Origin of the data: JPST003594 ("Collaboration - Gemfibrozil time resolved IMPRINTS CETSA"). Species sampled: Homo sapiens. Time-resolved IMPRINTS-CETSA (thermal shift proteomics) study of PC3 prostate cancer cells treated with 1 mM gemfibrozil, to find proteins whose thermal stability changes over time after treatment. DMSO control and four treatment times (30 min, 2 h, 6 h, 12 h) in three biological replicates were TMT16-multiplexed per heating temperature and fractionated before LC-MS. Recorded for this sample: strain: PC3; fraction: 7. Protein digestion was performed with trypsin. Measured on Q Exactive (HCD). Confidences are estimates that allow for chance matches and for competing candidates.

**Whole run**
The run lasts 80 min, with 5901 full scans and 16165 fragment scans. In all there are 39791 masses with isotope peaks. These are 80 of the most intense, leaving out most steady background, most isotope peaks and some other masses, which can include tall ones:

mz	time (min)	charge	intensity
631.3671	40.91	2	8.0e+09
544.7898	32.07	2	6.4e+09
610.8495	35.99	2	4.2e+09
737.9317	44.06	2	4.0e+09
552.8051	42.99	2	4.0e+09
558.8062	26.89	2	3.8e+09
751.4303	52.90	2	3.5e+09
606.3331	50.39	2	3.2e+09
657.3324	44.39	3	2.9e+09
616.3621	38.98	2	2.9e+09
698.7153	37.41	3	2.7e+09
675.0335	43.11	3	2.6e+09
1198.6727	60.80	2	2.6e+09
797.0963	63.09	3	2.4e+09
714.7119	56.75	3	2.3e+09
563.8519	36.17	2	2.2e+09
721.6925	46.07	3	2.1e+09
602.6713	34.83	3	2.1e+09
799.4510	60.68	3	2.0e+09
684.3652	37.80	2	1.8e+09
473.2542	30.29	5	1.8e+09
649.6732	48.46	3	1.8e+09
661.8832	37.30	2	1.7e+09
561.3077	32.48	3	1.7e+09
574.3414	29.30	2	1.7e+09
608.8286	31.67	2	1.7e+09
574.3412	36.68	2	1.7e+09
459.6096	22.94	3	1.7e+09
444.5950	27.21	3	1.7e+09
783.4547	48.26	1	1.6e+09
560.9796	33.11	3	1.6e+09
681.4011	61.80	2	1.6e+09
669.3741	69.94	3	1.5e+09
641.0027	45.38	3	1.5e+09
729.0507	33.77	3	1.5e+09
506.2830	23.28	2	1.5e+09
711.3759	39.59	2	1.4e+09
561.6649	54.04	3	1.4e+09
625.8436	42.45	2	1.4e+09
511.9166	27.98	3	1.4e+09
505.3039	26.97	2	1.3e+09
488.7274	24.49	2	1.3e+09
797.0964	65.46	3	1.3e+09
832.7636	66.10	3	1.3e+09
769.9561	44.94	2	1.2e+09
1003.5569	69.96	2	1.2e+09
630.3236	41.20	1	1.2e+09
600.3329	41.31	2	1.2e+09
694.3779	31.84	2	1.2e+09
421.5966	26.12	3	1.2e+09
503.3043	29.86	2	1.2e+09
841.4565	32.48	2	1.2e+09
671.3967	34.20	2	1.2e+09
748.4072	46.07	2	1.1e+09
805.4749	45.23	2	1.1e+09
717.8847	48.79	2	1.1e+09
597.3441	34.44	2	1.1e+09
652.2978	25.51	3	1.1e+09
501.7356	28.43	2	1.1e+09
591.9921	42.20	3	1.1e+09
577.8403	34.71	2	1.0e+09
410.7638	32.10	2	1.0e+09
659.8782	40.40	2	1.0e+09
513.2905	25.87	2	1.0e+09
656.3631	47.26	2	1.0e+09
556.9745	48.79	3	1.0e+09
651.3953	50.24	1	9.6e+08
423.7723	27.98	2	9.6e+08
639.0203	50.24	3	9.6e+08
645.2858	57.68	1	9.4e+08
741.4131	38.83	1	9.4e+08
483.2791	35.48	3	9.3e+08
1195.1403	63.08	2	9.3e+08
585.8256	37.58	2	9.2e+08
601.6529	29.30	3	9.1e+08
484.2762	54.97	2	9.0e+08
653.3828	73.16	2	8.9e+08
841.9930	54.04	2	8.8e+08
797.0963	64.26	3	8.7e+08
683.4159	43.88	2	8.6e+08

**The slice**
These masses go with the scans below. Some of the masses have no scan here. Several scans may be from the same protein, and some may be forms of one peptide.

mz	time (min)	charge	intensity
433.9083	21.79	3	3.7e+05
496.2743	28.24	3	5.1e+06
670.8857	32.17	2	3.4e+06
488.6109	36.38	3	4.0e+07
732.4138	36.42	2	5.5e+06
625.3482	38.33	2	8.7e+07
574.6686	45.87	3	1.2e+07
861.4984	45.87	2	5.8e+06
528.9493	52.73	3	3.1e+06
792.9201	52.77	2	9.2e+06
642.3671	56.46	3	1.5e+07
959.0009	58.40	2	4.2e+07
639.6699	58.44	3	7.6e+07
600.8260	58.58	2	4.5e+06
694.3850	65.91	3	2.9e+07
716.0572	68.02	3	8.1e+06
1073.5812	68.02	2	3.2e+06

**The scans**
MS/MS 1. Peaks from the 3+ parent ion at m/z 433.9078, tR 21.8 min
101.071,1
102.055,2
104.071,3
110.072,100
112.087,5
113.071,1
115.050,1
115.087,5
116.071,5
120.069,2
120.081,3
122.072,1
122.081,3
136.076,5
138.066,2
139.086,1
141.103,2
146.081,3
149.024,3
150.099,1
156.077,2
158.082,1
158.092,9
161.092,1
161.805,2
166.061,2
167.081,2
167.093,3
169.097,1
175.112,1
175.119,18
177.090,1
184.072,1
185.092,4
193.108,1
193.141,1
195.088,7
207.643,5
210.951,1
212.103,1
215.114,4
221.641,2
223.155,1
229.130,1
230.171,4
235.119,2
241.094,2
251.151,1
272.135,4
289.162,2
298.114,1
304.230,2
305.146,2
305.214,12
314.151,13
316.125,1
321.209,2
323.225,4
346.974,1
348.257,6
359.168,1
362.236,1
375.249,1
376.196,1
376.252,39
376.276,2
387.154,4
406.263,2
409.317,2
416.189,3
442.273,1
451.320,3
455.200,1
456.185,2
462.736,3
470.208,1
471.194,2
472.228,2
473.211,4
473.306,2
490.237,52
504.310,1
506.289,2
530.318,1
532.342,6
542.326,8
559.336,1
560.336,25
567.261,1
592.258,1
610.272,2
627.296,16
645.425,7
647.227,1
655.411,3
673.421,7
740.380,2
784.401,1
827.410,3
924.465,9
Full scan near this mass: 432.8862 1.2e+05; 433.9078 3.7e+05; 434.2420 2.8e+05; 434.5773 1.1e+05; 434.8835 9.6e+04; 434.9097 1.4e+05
Peptide call: [TMTpro]-APSIHGGSGGR, 99%
Source protein: Keratin, type I cytoskeletal 19 (KRT19, P08727) (or a close relative)
Identified fragments: 110.072 [imm H]; 112.087 [imm R-NH3]; 115.050 [internal GG]; 158.092 [y1-NH3]; 167.081 [internal PS-H2O]; 167.093 [internal HG-CO]; 175.119 [y1]; 185.092 [internal PS]; 195.088 [internal HG]; 215.114 [y2-NH3]; 223.155 [internal IH-CO]; 251.151 [internal IH]; 272.135 [y3-NH3]; 289.162 [y3]; 305.146 [y7-H2O++]; 305.214 [tag ion]; 314.151 [y7++]; 348.257 [a1]; 359.168 [y4-NH3]; 376.196 [y4]; 376.252 [b1]; 416.189 [y5-NH3]; 462.736 [y10++]; 472.228 [y6-H2O]; 473.211 [y6-NH3]; 473.306 [b2]; 490.237 [y6]; 532.342 [a3]; 542.326 [b3-H2O]; 560.336 [b3]; 610.272 [y7-NH3]; 627.296 [y7]; 645.425 [a4]; 655.411 [b4-H2O]; 673.421 [b4]; 740.380 [y8]; 827.410 [y9]; 924.465 [y10]

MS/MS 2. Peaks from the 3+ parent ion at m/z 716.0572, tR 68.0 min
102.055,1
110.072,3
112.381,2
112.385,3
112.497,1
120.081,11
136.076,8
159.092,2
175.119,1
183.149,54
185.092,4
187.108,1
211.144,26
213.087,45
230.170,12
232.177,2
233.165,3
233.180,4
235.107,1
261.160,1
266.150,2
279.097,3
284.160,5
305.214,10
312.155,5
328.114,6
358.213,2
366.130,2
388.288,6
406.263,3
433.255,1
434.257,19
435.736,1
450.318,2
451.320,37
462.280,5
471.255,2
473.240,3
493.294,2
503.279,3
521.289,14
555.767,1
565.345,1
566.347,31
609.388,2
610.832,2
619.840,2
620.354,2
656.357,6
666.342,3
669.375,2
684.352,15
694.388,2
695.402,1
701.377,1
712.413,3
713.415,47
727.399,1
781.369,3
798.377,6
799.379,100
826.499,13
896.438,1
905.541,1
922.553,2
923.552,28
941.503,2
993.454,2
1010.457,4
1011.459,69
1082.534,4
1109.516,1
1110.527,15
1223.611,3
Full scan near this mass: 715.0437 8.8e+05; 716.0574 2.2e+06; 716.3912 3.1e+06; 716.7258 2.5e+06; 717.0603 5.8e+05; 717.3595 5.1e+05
Peptide call: [TMTpro]-ESYDPDVIPLFDK[TMTpro], 99%
Source protein: Biorientation of chromosomes in cell division protein 1-like 1 (BOD1L1, Q8NFC6)
Identified fragments: 102.055 [imm E]; 120.081 [imm F]; 136.076 [imm Y]; 183.149 [internal IP-CO]; 185.092 [internal DP-CO]; 211.144 [internal IP]; 213.087 [internal DP]; 233.165 [internal LF-CO]; 261.160 [internal LF]; 279.097 [internal YD]; 305.214 [tag ion]; 312.155 [internal PDV]; 328.114 [internal DPD]; 358.213 [internal PLF]; 366.130 [internal SYD]; 406.263 [a1]; 434.257 [b1]; 451.320 [y1]; 462.280 [y5++]; 473.240 [internal PLFD]; 493.294 [a2]; 503.279 [b2-H2O]; 521.289 [b2]; 566.347 [y2]; 656.357 [a3]; 666.342 [b3-H2O]; 684.352 [b3]; 695.402 [y3-H2O]; 713.415 [y3]; 781.369 [b4-H2O]; 799.379 [b4]; 826.499 [y4]; 896.438 [b5]; 905.541 [y5-H2O]; 923.552 [y5]; 993.454 [b6-H2O]; 1011.459 [b6]; 1082.534 [a7]; 1110.527 [b7]; 1223.611 [b8]

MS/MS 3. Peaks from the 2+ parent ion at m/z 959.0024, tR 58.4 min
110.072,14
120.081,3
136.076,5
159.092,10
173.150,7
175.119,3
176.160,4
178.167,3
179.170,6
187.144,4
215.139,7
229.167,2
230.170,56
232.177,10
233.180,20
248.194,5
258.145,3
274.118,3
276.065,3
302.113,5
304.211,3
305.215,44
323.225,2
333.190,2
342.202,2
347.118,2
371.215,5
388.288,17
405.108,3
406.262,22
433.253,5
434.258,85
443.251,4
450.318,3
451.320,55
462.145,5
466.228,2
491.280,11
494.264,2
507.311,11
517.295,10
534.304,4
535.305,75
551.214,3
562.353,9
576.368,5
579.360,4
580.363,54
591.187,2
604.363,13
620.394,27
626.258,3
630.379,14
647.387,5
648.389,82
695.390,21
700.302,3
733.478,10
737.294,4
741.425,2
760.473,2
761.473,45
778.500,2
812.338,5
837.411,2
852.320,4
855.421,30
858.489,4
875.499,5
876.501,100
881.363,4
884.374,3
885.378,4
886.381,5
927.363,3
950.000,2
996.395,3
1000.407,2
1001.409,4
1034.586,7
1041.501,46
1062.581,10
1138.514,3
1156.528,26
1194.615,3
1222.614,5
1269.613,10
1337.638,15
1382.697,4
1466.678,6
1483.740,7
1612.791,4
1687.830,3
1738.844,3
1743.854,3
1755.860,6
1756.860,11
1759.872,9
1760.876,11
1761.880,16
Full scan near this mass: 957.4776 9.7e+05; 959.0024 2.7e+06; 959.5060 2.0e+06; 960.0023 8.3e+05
Peptide call: [TMTpro]-ETLIDWC[Carbamidomethyl]DEK[TMTpro], 99%
Source protein: Gephyrin (GPHN, Q9NQX3)
Identified fragments: 159.092 [imm W]; 187.144 [internal TL-CO]; 215.139 [internal TL]; 274.118 [internal DW-CO]; 276.065 [internal C[Carbamidomethyl]D]; 302.113 [internal DW]; 305.215 [tag ion]; 342.202 [internal LID]; 347.118 [internal WC[Carbamidomethyl]]; 405.108 [internal C[Carbamidomethyl]DE]; 406.262 [a1]; 434.258 [b1]; 443.251 [internal TLID]; 451.320 [y1]; 462.145 [internal DWC[Carbamidomethyl]]; 507.311 [a2]; 517.295 [b2-H2O]; 535.305 [b2]; 562.353 [y2-H2O]; 580.363 [y2]; 591.187 [internal WC[Carbamidomethyl]DE]; 620.394 [a3]; 630.379 [b3-H2O]; 648.389 [b3]; 695.390 [y3]; 733.478 [a4]; 761.473 [b4]; 837.411 [y4-H2O]; 855.421 [y4]; 858.489 [b5-H2O]; 876.501 [b5]; 950.000 [p-H2O++]; 1034.586 [a6]; 1041.501 [y5]; 1062.581 [b6]; 1138.514 [y6-H2O]; 1156.528 [y6]; 1194.615 [a7]; 1222.614 [b7]; 1269.613 [y7]; 1337.638 [b8]; 1382.697 [y8]; 1466.678 [b9]; 1483.740 [y9]

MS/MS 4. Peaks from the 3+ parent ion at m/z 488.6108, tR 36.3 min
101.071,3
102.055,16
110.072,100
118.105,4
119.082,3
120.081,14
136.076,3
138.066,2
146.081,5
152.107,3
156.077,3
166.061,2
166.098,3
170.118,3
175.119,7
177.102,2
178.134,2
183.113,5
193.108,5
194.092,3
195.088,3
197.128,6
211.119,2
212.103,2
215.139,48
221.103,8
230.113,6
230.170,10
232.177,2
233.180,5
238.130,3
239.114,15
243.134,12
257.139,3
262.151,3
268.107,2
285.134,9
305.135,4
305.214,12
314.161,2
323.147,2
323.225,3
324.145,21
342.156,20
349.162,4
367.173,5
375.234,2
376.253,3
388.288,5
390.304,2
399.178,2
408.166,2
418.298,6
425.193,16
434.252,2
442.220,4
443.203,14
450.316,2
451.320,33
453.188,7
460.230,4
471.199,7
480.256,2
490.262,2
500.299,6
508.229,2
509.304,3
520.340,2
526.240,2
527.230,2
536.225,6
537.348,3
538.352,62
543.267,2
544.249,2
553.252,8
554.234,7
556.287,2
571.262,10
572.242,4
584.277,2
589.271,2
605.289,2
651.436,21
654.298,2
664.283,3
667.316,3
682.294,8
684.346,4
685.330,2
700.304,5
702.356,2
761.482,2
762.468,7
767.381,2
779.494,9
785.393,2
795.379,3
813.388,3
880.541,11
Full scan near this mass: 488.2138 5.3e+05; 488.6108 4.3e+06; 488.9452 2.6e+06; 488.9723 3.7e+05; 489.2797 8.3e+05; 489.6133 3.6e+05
Peptide call: LEGFHTQISK[TMTpro], 99%
Source protein: Proteasome activator complex subunit 1 (PSME1, Q06323)
Identified fragments: 101.071 [imm Q]; 102.055 [imm E]; 110.072 [imm H]; 120.081 [imm F]; 211.119 [internal HT-CO]; 212.103 [internal TQ-H2O]; 215.139 [a2]; 221.103 [internal HT-H2O]; 230.113 [internal TQ]; 239.114 [internal HT]; 243.134 [b2]; 257.139 [internal FH-CO]; 285.134 [internal FH]; 305.214 [tag ion]; 342.156 [internal GFH]; 349.162 [internal HTQ-H2O]; 367.173 [internal HTQ]; 443.203 [internal GFHT]; 451.320 [y1]; 471.199 [internal EGFH]; 480.256 [internal HTQI]; 500.299 [y6-H2O++]; 509.304 [y6++]; 520.340 [y2-H2O]; 538.352 [y2]; 556.287 [a5]; 584.277 [b5]; 651.436 [y3]; 667.316 [b6-H2O]; 685.330 [b6]; 761.482 [y4-H2O]; 762.468 [y4-NH3]; 779.494 [y4]; 785.393 [a7]; 795.379 [b7-H2O]; 813.388 [b7]; 880.541 [y5]

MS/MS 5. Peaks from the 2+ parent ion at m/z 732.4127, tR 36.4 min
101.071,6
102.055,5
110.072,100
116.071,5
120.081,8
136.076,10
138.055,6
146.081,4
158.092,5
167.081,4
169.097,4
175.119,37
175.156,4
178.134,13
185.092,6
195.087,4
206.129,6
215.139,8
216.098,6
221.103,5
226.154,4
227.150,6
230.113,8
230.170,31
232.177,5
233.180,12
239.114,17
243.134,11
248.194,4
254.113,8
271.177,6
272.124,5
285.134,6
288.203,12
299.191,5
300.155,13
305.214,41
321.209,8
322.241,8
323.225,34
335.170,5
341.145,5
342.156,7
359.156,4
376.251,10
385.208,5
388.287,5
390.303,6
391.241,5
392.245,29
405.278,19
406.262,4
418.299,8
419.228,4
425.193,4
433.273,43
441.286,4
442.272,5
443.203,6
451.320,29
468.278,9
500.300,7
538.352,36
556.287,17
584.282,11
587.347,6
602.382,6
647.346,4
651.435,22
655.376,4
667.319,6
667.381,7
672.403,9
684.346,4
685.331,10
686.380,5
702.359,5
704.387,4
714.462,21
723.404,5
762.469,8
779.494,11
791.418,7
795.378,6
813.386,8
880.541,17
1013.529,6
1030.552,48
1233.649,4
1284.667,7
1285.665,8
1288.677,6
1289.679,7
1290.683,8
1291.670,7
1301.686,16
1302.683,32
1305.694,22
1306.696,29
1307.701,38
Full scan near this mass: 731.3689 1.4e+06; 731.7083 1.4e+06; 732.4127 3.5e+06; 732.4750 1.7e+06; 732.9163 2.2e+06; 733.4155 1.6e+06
The same neutral mass as scan 4, at another charge and at about the same time. Shared peaks include scan 4's b5, b6, b7, y1, y2, y3, y4 and y5.
Peptide call: LEGFHTQISK[TMTpro], 99%
Source protein: Proteasome activator complex subunit 1 (PSME1, Q06323)
Identified fragments: 101.071 [imm Q]; 102.055 [imm E]; 110.072 [imm H]; 120.081 [imm F]; 215.139 [a2]; 243.134 [b2]; 300.155 [b3]; 305.214 [tag ion]; 342.156 [internal GFH]; 443.203 [internal GFHT]; 451.320 [y1]; 500.300 [y6-H2O++]; 538.352 [y2]; 556.287 [a5]; 584.282 [b5]; 651.435 [y3]; 667.319 [b6-H2O]; 685.331 [b6]; 723.404 [p-H2O++]; 762.469 [y4-NH3]; 779.494 [y4]; 795.378 [b7-H2O]; 813.386 [b7]; 880.541 [y5]

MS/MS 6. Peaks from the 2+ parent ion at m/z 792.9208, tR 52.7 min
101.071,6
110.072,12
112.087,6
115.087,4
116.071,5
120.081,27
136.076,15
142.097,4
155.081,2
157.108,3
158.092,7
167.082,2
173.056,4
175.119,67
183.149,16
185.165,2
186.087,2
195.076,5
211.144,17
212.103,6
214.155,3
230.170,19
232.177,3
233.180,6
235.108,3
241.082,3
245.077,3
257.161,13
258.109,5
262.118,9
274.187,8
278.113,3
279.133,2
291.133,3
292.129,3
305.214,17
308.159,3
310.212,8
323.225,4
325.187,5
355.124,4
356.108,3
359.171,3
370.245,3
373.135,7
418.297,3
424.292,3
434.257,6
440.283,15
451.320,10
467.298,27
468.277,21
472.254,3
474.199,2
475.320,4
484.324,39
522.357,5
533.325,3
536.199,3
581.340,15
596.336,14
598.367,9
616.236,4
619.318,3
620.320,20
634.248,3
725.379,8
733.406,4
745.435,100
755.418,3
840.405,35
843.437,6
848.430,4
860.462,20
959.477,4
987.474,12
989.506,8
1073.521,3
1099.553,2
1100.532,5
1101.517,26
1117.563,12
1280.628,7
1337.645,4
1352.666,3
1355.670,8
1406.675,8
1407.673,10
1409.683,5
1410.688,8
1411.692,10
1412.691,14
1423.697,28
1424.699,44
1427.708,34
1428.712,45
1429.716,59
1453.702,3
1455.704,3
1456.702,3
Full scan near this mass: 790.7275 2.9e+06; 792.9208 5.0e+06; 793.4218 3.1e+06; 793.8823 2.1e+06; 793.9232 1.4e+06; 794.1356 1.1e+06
Peptide call: [TMTpro]-YQEDFNPLVR, 99%
Source protein: Queuine tRNA-ribosyltransferase accessory subunit 2 (QTRT2, Q9H974)
Identified fragments: 101.071 [imm Q]; 112.087 [imm R-NH3]; 120.081 [imm F]; 136.076 [imm Y]; 157.108 [y1-H2O]; 158.092 [y1-NH3]; 175.119 [y1]; 183.149 [internal PL-CO]; 211.144 [internal PL]; 212.103 [internal NP]; 245.077 [internal ED]; 257.161 [y2-NH3]; 258.109 [internal QE]; 262.118 [internal FN]; 274.187 [y2]; 305.214 [tag ion]; 310.212 [internal PLV]; 325.187 [internal NPL]; 355.124 [internal QED-H2O]; 359.171 [internal FNP]; 370.245 [y3-NH3]; 373.135 [internal QED]; 440.283 [a1]; 467.298 [y4-NH3]; 468.277 [b1]; 472.254 [internal FNPL]; 474.199 [internal DFNP]; 484.324 [y4]; 581.340 [y5-NH3]; 596.336 [b2]; 598.367 [y5]; 725.379 [b3]; 745.435 [y6]; 840.405 [b4]; 843.437 [y7-NH3]; 860.462 [y7]; 959.477 [a5]; 987.474 [b5]; 989.506 [y8]; 1073.521 [a6]; 1099.553 [y9-H2O]; 1100.532 [y9-NH3]; 1101.517 [b6]; 1117.563 [y9]

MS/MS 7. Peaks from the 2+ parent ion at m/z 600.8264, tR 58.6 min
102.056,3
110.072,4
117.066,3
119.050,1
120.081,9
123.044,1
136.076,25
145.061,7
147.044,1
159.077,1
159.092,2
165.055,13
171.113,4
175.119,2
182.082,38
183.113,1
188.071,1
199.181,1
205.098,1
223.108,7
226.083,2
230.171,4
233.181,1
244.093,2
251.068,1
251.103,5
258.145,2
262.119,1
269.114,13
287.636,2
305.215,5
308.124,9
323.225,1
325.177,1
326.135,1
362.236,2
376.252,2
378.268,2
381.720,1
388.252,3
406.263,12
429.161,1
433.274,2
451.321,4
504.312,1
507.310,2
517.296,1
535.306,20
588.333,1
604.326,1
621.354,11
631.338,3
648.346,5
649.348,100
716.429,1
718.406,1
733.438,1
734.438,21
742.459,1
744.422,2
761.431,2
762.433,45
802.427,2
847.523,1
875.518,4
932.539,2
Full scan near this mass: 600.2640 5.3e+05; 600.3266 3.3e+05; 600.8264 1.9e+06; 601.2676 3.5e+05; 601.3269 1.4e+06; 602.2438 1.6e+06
Peptide call: [TMTpro]-TENLLGSY, 99%
Source protein: Proteasome activator complex subunit 1 (PSME1, Q06323)
Identified fragments: 102.056 [imm E]; 117.066 [internal GS-CO]; 136.076 [imm Y]; 145.061 [internal GS]; 171.113 [internal LG]; 182.082 [y1]; 226.083 [internal EN-H2O]; 244.093 [internal EN]; 251.103 [y2-H2O]; 258.145 [internal LGS]; 269.114 [y2]; 305.215 [tag ion]; 308.124 [y3-H2O]; 326.135 [y3]; 378.268 [a1]; 406.263 [b1]; 507.310 [a2]; 517.296 [b2-H2O]; 535.306 [b2]; 621.354 [a3]; 631.338 [b3-H2O]; 649.348 [b3]; 734.438 [a4]; 744.422 [b4-H2O]; 762.433 [b4]; 847.523 [a5]; 875.518 [b5]; 932.539 [b6]

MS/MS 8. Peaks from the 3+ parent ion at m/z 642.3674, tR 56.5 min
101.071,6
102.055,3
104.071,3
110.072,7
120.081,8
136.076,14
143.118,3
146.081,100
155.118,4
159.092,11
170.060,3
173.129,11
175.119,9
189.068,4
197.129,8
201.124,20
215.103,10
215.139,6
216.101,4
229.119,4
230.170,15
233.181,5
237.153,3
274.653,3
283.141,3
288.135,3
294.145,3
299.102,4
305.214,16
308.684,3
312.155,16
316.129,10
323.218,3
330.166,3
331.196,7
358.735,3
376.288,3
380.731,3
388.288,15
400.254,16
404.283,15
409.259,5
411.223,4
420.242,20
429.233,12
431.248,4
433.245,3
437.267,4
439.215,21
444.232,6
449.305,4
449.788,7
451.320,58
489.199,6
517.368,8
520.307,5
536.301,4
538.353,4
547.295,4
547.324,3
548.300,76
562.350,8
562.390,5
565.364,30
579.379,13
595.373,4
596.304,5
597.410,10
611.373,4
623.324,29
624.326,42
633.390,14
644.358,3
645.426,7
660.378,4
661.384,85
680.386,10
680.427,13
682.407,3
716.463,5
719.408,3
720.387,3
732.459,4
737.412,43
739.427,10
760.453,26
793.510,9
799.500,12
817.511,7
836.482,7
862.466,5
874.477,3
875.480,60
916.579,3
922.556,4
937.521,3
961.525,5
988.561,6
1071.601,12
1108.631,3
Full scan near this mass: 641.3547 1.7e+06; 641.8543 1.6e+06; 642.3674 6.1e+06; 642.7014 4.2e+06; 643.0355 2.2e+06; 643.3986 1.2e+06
Peptide call: [TMTpro]-DQIVDLTVGN[Deamidated]NK[TMTpro], 95%
Source protein: Keratin, type I cytoskeletal 9 (KRT9, P35527) (or a close relative), a common contaminant
Identified fragments: 101.071 [imm Q]; 305.214 [tag ion]; 312.155 [internal DLT-H2O]; 330.166 [internal DLT]; 420.242 [b1]; 429.233 [internal VDLT]; 451.320 [y1]; 520.307 [a2]; 548.300 [b2]; 565.364 [y2]; 633.390 [a3]; 644.358 [b3-NH3]; 661.384 [b3]; 680.386 [y3]; 720.387 [y4-NH3]; 732.459 [a4]; 737.412 [y4]; 760.453 [b4]; 836.482 [y5]; 875.480 [b5]; 937.521 [y6]; 988.561 [b6]; 1071.601 [b7-H2O]

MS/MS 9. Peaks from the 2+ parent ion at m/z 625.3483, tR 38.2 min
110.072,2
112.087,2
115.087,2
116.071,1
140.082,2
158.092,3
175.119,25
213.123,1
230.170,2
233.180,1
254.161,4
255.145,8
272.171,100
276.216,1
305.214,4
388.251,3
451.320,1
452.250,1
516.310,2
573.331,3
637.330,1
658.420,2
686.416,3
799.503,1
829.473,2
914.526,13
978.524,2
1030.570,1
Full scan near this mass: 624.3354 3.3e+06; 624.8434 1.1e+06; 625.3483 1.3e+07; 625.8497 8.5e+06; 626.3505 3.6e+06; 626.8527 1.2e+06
Peptide call: [TMTpro]-M[Oxidation]QGILDPR, 99%
Source protein: Gephyrin (GPHN, Q9NQX3)
Identified fragments: 112.087 [imm R-NH3]; 158.092 [y1-NH3]; 175.119 [y1]; 254.161 [y2-H2O]; 255.145 [y2-NH3]; 272.171 [y2]; 305.214 [tag ion]; 452.250 [b1]; 516.310 [b2-CH4SO]; 573.331 [b3-CH4SO]; 637.330 [b3]; 686.416 [b4-CH4SO]; 799.503 [b5-CH4SO]; 914.526 [b6-CH4SO]; 978.524 [b6]

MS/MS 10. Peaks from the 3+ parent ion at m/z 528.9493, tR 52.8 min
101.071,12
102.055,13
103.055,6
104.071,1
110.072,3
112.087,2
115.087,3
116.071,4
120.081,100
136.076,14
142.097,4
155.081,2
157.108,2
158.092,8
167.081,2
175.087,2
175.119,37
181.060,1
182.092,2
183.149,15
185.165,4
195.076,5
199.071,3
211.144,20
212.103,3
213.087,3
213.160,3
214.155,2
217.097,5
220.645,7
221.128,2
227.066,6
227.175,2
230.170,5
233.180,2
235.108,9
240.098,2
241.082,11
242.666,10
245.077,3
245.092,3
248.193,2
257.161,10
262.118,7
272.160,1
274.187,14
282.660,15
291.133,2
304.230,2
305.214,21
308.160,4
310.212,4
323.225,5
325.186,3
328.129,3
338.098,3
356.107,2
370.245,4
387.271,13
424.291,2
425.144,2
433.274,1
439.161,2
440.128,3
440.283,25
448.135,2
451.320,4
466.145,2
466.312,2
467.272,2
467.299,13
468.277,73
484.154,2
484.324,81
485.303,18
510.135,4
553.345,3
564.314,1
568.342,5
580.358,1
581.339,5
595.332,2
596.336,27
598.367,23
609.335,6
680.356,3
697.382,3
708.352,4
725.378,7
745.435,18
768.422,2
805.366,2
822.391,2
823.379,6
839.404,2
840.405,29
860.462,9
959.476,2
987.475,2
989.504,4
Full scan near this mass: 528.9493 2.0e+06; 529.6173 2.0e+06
Same neutral mass as scan 6, at another charge and at about the same time. The peaks in common include that scan's b5, y1, y2, y4, y5, y6, y7 and y8.
Peptide call: [TMTpro]-YQEDFNPLVR, 99%
Source protein: Queuine tRNA-ribosyltransferase accessory subunit 2 (QTRT2, Q9H974)
Identified fragments: 101.071 [imm Q]; 102.055 [imm E]; 112.087 [imm R-NH3]; 120.081 [imm F]; 136.076 [imm Y]; 157.108 [y1-H2O]; 158.092 [y1-NH3]; 175.119 [y1]; 183.149 [internal PL-CO]; 185.165 [internal LV-CO]; 211.144 [internal PL]; 212.103 [internal NP]; 213.160 [internal LV]; 227.066 [internal ED-H2O]; 242.666 [y4++]; 245.077 [internal ED]; 257.161 [y2-NH3]; 262.118 [internal FN]; 274.187 [y2]; 305.214 [tag ion]; 310.212 [internal PLV]; 325.186 [internal NPL]; 370.245 [y3-NH3]; 387.271 [y3]; 440.283 [a1]; 466.312 [y4-H2O]; 467.299 [y4-NH3]; 468.277 [b1]; 484.324 [y4]; 568.342 [a2]; 581.339 [y5-NH3]; 596.336 [b2]; 598.367 [y5]; 697.382 [a3]; 708.352 [b3-NH3]; 725.378 [b3]; 745.435 [y6]; 822.391 [b4-H2O]; 823.379 [b4-NH3]; 840.405 [b4]; 860.462 [y7]; 959.476 [a5]; 987.475 [b5]; 989.504 [y8]

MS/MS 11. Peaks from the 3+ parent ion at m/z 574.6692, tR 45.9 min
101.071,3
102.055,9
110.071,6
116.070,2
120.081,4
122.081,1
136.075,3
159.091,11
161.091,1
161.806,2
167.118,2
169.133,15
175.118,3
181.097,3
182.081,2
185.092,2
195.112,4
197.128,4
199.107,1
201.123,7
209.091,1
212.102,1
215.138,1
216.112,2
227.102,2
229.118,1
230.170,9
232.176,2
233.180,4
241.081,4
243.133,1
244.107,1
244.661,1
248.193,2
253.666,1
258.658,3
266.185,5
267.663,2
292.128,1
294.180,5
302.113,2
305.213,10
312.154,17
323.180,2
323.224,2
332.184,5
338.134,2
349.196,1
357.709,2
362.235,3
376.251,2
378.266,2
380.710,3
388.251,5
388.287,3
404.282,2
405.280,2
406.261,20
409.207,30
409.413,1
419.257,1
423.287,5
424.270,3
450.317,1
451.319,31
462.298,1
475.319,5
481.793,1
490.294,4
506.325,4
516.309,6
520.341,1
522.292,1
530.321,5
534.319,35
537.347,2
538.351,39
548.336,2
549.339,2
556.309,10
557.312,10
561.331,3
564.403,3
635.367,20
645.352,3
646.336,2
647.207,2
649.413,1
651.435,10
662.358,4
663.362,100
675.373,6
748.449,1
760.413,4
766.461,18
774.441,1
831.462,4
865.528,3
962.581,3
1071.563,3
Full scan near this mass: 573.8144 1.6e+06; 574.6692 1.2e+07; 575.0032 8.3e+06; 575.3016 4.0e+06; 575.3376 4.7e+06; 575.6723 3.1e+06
Peptide call: [TMTpro]-TQEPPVDLSK[TMTpro], 99%
Source protein: Myosin light chain 6B (MYL6B, P14649)
Identified fragments: 101.071 [imm Q]; 102.055 [imm E]; 167.118 [internal PP-CO]; 169.133 [internal PV-CO]; 195.112 [internal PP]; 197.128 [internal PV]; 199.107 [internal EP-CO]; 201.123 [internal LS]; 209.091 [internal EP-H2O]; 227.102 [internal EP]; 229.118 [internal DL]; 294.180 [internal PPV]; 305.213 [tag ion]; 312.154 [internal PVD]; 378.266 [a1]; 406.261 [b1]; 409.207 [internal PPVD]; 451.319 [y1]; 481.793 [y6++]; 506.325 [a2]; 516.309 [b2-H2O]; 520.341 [y2-H2O]; 522.292 [internal PPVDL]; 530.321 [y7++]; 534.319 [b2]; 538.351 [y2]; 635.367 [a3]; 645.352 [b3-H2O]; 646.336 [b3-NH3]; 651.435 [y3]; 663.362 [b3]; 748.449 [y4-H2O]; 760.413 [b4]; 766.461 [y4]; 865.528 [y5]; 962.581 [y6]; 1071.563 [b7]

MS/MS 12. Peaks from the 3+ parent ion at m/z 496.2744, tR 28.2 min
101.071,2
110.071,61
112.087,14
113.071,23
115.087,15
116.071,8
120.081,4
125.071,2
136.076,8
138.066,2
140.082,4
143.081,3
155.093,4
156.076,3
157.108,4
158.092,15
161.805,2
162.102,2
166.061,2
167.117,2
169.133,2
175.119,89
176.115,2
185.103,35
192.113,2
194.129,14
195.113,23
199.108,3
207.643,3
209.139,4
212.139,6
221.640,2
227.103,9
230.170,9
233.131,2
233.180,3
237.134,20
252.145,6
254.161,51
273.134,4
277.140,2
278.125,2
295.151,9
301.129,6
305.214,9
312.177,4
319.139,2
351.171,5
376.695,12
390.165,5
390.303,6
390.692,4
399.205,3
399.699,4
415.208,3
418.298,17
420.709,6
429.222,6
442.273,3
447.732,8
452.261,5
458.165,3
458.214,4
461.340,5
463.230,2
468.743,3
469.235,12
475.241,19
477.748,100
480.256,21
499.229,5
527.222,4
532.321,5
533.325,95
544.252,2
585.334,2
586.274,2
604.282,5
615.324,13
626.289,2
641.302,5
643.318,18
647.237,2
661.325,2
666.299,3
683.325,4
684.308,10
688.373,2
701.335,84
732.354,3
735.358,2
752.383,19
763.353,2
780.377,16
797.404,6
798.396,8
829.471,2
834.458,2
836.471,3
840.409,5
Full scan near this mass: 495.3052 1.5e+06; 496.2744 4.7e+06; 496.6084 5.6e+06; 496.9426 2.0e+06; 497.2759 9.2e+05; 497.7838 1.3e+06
Peptide call: [TMTpro]-LDPRPEYHR, 99%
Source protein: Gephyrin (GPHN, Q9NQX3)
Identified fragments: 110.071 [imm H]; 112.087 [imm R-NH3]; 136.076 [imm Y]; 157.108 [y1-H2O]; 158.092 [y1-NH3]; 175.119 [y1]; 199.108 [internal PE-CO]; 227.103 [internal PE]; 254.161 [internal PR]; 273.134 [internal YH-CO]; 295.151 [y2-NH3]; 301.129 [internal YH]; 305.214 [tag ion]; 312.177 [y2]; 351.171 [y5++]; 390.165 [internal PEY]; 390.303 [a1]; 418.298 [b1]; 420.709 [y6-NH3++]; 429.222 [y6++]; 442.273 [b5++]; 458.214 [y3-NH3]; 468.743 [y7-H2O++]; 469.235 [y7-NH3++]; 475.241 [y3]; 477.748 [y7++]; 480.256 [internal PRPE]; 527.222 [internal PEYH]; 533.325 [b2]; 586.274 [y4-H2O]; 604.282 [y4]; 643.318 [internal PRPEY]; 683.325 [y5-H2O]; 684.308 [y5-NH3]; 701.335 [y5]; 780.377 [internal PRPEYH]; 840.409 [y6-NH3]

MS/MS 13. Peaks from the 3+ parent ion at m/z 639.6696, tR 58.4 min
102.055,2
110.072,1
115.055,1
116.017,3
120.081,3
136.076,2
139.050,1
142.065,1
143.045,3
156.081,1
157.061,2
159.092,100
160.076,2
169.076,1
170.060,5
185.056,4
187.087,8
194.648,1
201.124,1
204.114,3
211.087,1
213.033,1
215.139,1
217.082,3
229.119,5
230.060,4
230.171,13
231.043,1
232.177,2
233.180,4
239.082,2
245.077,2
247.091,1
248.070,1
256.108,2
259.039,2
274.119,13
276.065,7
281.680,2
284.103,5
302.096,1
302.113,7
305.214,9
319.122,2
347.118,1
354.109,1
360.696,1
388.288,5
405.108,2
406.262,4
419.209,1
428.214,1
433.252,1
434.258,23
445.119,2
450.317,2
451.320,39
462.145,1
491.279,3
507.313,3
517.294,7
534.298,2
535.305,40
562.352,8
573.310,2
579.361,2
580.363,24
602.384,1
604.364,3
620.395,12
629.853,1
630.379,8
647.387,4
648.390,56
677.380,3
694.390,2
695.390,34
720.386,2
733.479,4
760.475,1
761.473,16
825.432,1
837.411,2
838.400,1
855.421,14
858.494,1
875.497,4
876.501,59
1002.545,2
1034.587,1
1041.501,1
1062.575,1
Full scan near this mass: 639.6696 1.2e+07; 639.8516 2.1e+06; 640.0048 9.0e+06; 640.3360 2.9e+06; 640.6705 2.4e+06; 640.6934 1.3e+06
Same neutral mass as scan 3, at another charge and at about the same time. The peaks in common include scan 3's b4, b5, b6, y1, y2, y3, y4 and y5.
Peptide call: [TMTpro]-ETLIDWC[Carbamidomethyl]DEK[TMTpro], 99%
Source protein: Gephyrin (GPHN, Q9NQX3)
Identified fragments: 102.055 [imm E]; 159.092 [imm W]; 201.124 [internal ID-CO]; 215.139 [internal TL]; 217.082 [internal DE-CO]; 229.119 [internal ID]; 245.077 [internal DE]; 248.070 [internal C[Carbamidomethyl]D-CO]; 274.119 [internal DW-CO]; 276.065 [internal C[Carbamidomethyl]D]; 281.680 [y2-H2O++]; 302.113 [internal DW]; 305.214 [tag ion]; 319.122 [internal WC[Carbamidomethyl]-CO]; 347.118 [internal WC[Carbamidomethyl]]; 405.108 [internal C[Carbamidomethyl]DE]; 406.262 [a1]; 419.209 [y4-H2O++]; 428.214 [y4++]; 434.258 [b1]; 451.320 [y1]; 462.145 [internal DWC[Carbamidomethyl]]; 507.313 [a2]; 517.294 [b2-H2O]; 535.305 [b2]; 562.352 [y2-H2O]; 580.363 [y2]; 620.395 [a3]; 630.379 [b3-H2O]; 648.390 [b3]; 677.380 [y3-H2O]; 695.390 [y3]; 733.479 [a4]; 761.473 [b4]; 837.411 [y4-H2O]; 838.400 [y4-NH3]; 855.421 [y4]; 858.494 [b5-H2O]; 876.501 [b5]; 1034.587 [a6]; 1041.501 [y5]; 1062.575 [b6]

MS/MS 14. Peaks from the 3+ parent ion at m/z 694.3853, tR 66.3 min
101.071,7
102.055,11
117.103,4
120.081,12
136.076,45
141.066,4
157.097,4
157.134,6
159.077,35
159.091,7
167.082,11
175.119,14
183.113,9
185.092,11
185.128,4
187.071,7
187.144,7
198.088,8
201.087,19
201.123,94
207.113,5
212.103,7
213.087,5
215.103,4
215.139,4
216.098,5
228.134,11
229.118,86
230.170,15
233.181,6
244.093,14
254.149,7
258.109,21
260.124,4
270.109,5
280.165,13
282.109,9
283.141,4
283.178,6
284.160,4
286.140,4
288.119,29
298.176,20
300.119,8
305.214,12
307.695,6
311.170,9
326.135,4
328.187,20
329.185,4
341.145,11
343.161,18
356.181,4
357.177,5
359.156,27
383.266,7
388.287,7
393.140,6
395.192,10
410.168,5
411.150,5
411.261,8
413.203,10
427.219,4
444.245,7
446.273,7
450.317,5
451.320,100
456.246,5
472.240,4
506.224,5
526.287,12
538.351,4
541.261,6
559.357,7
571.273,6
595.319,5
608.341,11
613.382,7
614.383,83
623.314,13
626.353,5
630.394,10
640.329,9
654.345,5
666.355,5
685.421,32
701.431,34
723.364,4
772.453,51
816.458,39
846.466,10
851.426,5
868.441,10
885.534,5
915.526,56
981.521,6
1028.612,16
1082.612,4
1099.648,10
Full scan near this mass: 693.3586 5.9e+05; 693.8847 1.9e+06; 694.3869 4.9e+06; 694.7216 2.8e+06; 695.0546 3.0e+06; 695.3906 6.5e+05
Peptide call: DLVQDPSLLGGTISAYK[TMTpro], 99%
Source protein: Gephyrin (GPHN, Q9NQX3)
Identified fragments: 101.071 [imm Q]; 136.076 [imm Y]; 198.088 [internal GGT-H2O]; 201.123 [a2]; 216.098 [internal GGT]; 228.134 [internal LGG]; 229.118 [b2]; 280.165 [internal PSL-H2O]; 282.109 [internal DPS-H2O]; 298.176 [internal PSL]; 300.119 [internal DPS]; 305.214 [tag ion]; 307.695 [y2++]; 328.187 [b3]; 329.185 [internal LGGT]; 341.145 [internal QDP]; 343.161 [internal VQD]; 411.261 [internal PSLL]; 413.203 [internal DPSL]; 451.320 [y1]; 456.246 [b4]; 571.273 [b5]; 614.383 [y2]; 685.421 [y3]; 772.453 [y4]; 868.441 [b8]; 885.534 [y5]; 981.521 [b9]; 1082.612 [y8-H2O]

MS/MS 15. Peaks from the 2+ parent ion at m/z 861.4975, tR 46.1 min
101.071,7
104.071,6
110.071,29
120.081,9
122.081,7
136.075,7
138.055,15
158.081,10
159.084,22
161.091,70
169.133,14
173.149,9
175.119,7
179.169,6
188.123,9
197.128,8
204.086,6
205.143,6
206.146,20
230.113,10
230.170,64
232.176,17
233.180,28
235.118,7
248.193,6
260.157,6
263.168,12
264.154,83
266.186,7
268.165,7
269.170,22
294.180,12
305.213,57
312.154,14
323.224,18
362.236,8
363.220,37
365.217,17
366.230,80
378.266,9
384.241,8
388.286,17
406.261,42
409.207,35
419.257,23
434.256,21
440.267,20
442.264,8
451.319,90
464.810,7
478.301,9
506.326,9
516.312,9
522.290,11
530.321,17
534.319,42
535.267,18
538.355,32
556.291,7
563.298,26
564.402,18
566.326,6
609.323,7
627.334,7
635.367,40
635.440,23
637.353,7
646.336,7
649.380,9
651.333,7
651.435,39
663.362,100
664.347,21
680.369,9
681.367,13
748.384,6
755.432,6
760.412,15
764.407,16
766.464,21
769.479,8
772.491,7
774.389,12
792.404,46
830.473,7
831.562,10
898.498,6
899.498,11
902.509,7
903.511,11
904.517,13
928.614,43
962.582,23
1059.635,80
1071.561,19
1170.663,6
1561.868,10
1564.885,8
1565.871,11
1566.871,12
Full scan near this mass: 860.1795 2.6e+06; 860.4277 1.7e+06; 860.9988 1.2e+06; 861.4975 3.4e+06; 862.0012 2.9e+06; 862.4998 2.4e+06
Same neutral mass as scan 11, in a different charge state and at about the same time. Shared peaks include scan 11's b4, b7, y1, y2, y3, y4, y6 and y7++.
Peptide call: [TMTpro]-TQEPPVDLSK[TMTpro], 99%
Source protein: Myosin light chain 6B (MYL6B, P14649)
Identified fragments: 101.071 [imm Q]; 294.180 [internal PPV]; 305.213 [tag ion]; 312.154 [internal PVD]; 378.266 [a1]; 406.261 [b1]; 409.207 [internal PPVD]; 451.319 [y1]; 506.326 [a2]; 516.312 [b2-H2O]; 522.290 [internal PPVDL]; 530.321 [y7++]; 534.319 [b2]; 538.355 [y2]; 609.323 [internal PPVDLS]; 635.367 [a3]; 646.336 [b3-NH3]; 651.435 [y3]; 663.362 [b3]; 760.412 [b4]; 766.464 [y4]; 962.582 [y6]; 1059.635 [y7]; 1071.561 [b7]; 1170.663 [y8-H2O]
Likely co-fragmented peptide: [TMTpro]-EETQPPVALK[TMTpro] [z=2] - 563.298 [b2]; 564.402 [y2]; 635.440 [y3]; 664.347 [b3]; 792.404 [b4]; 831.562 [y5]; 928.614 [y6]

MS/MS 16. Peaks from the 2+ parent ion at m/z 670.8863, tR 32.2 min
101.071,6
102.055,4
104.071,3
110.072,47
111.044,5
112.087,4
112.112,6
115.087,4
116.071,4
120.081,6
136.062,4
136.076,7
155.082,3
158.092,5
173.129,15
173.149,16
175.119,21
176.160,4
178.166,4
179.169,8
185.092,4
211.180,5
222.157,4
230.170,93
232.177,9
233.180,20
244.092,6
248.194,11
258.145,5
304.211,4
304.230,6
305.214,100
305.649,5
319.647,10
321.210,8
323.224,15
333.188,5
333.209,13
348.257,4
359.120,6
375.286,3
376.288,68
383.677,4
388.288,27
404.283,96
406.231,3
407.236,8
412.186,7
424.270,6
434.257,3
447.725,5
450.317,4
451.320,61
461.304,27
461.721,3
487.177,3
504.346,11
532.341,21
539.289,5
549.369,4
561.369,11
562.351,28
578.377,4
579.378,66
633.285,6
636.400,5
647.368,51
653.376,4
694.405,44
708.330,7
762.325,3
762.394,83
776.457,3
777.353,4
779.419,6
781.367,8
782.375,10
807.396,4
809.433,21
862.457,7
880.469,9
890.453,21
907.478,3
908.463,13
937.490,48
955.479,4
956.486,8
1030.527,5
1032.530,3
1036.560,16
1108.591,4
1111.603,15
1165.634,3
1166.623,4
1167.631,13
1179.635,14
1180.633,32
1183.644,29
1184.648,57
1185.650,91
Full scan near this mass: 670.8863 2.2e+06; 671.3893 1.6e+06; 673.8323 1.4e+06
Peptide call: [TMTpro]-VGADDQK[TMTpro], 99%
Source protein: Diphthine methyl ester synthase (DPH5, Q9H2P9)
Identified fragments: 101.071 [imm Q]; 244.092 [internal DQ]; 305.214 [tag ion]; 359.120 [internal DDQ]; 376.288 [a1]; 404.283 [b1]; 451.320 [y1]; 461.304 [b2]; 504.346 [a3]; 532.341 [b3]; 561.369 [y2-H2O]; 562.351 [y2-NH3]; 579.378 [y2]; 647.368 [b4]; 694.405 [y3]; 762.394 [b5]; 809.433 [y4]; 862.457 [y5-H2O]; 880.469 [y5]; 890.453 [b6]; 937.490 [y6]

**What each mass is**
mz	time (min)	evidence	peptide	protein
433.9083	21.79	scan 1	[TMTpro]-APSIHGGSGGR	KRT19 (or a close relative)
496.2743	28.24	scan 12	[TMTpro]-LDPRPEYHR	GPHN
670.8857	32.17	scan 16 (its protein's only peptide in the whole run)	[TMTpro]-VGADDQK[TMTpro]	DPH5 (rests on one peptide)
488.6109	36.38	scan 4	LEGFHTQISK[TMTpro]	PSME1
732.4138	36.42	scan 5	LEGFHTQISK[TMTpro]	PSME1
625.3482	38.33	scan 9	[TMTpro]-M[Oxidation]QGILDPR	GPHN
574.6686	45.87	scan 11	[TMTpro]-TQEPPVDLSK[TMTpro]	MYL6B
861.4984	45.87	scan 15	[TMTpro]-TQEPPVDLSK[TMTpro]	MYL6B
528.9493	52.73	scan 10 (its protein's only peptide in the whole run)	[TMTpro]-YQEDFNPLVR	QTRT2 (rests on one peptide)
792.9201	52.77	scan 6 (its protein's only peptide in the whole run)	[TMTpro]-YQEDFNPLVR	QTRT2 (rests on one peptide)
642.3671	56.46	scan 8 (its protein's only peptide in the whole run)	[TMTpro]-DQIVDLTVGN[Deamidated]NK[TMTpro]	KRT9 (or a close relative), a contaminant (rests on one peptide)
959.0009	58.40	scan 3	[TMTpro]-ETLIDWC[Carbamidomethyl]DEK[TMTpro]	GPHN
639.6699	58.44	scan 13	[TMTpro]-ETLIDWC[Carbamidomethyl]DEK[TMTpro]	GPHN
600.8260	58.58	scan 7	[TMTpro]-TENLLGSY	PSME1
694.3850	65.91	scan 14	DLVQDPSLLGGTISAYK[TMTpro]	GPHN
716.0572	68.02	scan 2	[TMTpro]-ESYDPDVIPLFDK[TMTpro]	BOD1L1
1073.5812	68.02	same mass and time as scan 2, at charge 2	[TMTpro]-ESYDPDVIPLFDK[TMTpro]	BOD1L1

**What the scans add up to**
- Scans 3, 9, 12, 13 and 14: 4 peptides of Gephyrin (GPHN, Q9NQX3). These scans cover residues 41-57, 68-77, 646-653 and 667-675 of its 736 residues.
- Scans 4, 5 and 7: 2 peptides of Proteasome activator complex subunit 1 (PSME1, Q06323). These scans cover residues 25-32 and 167-176 of its 249 residues.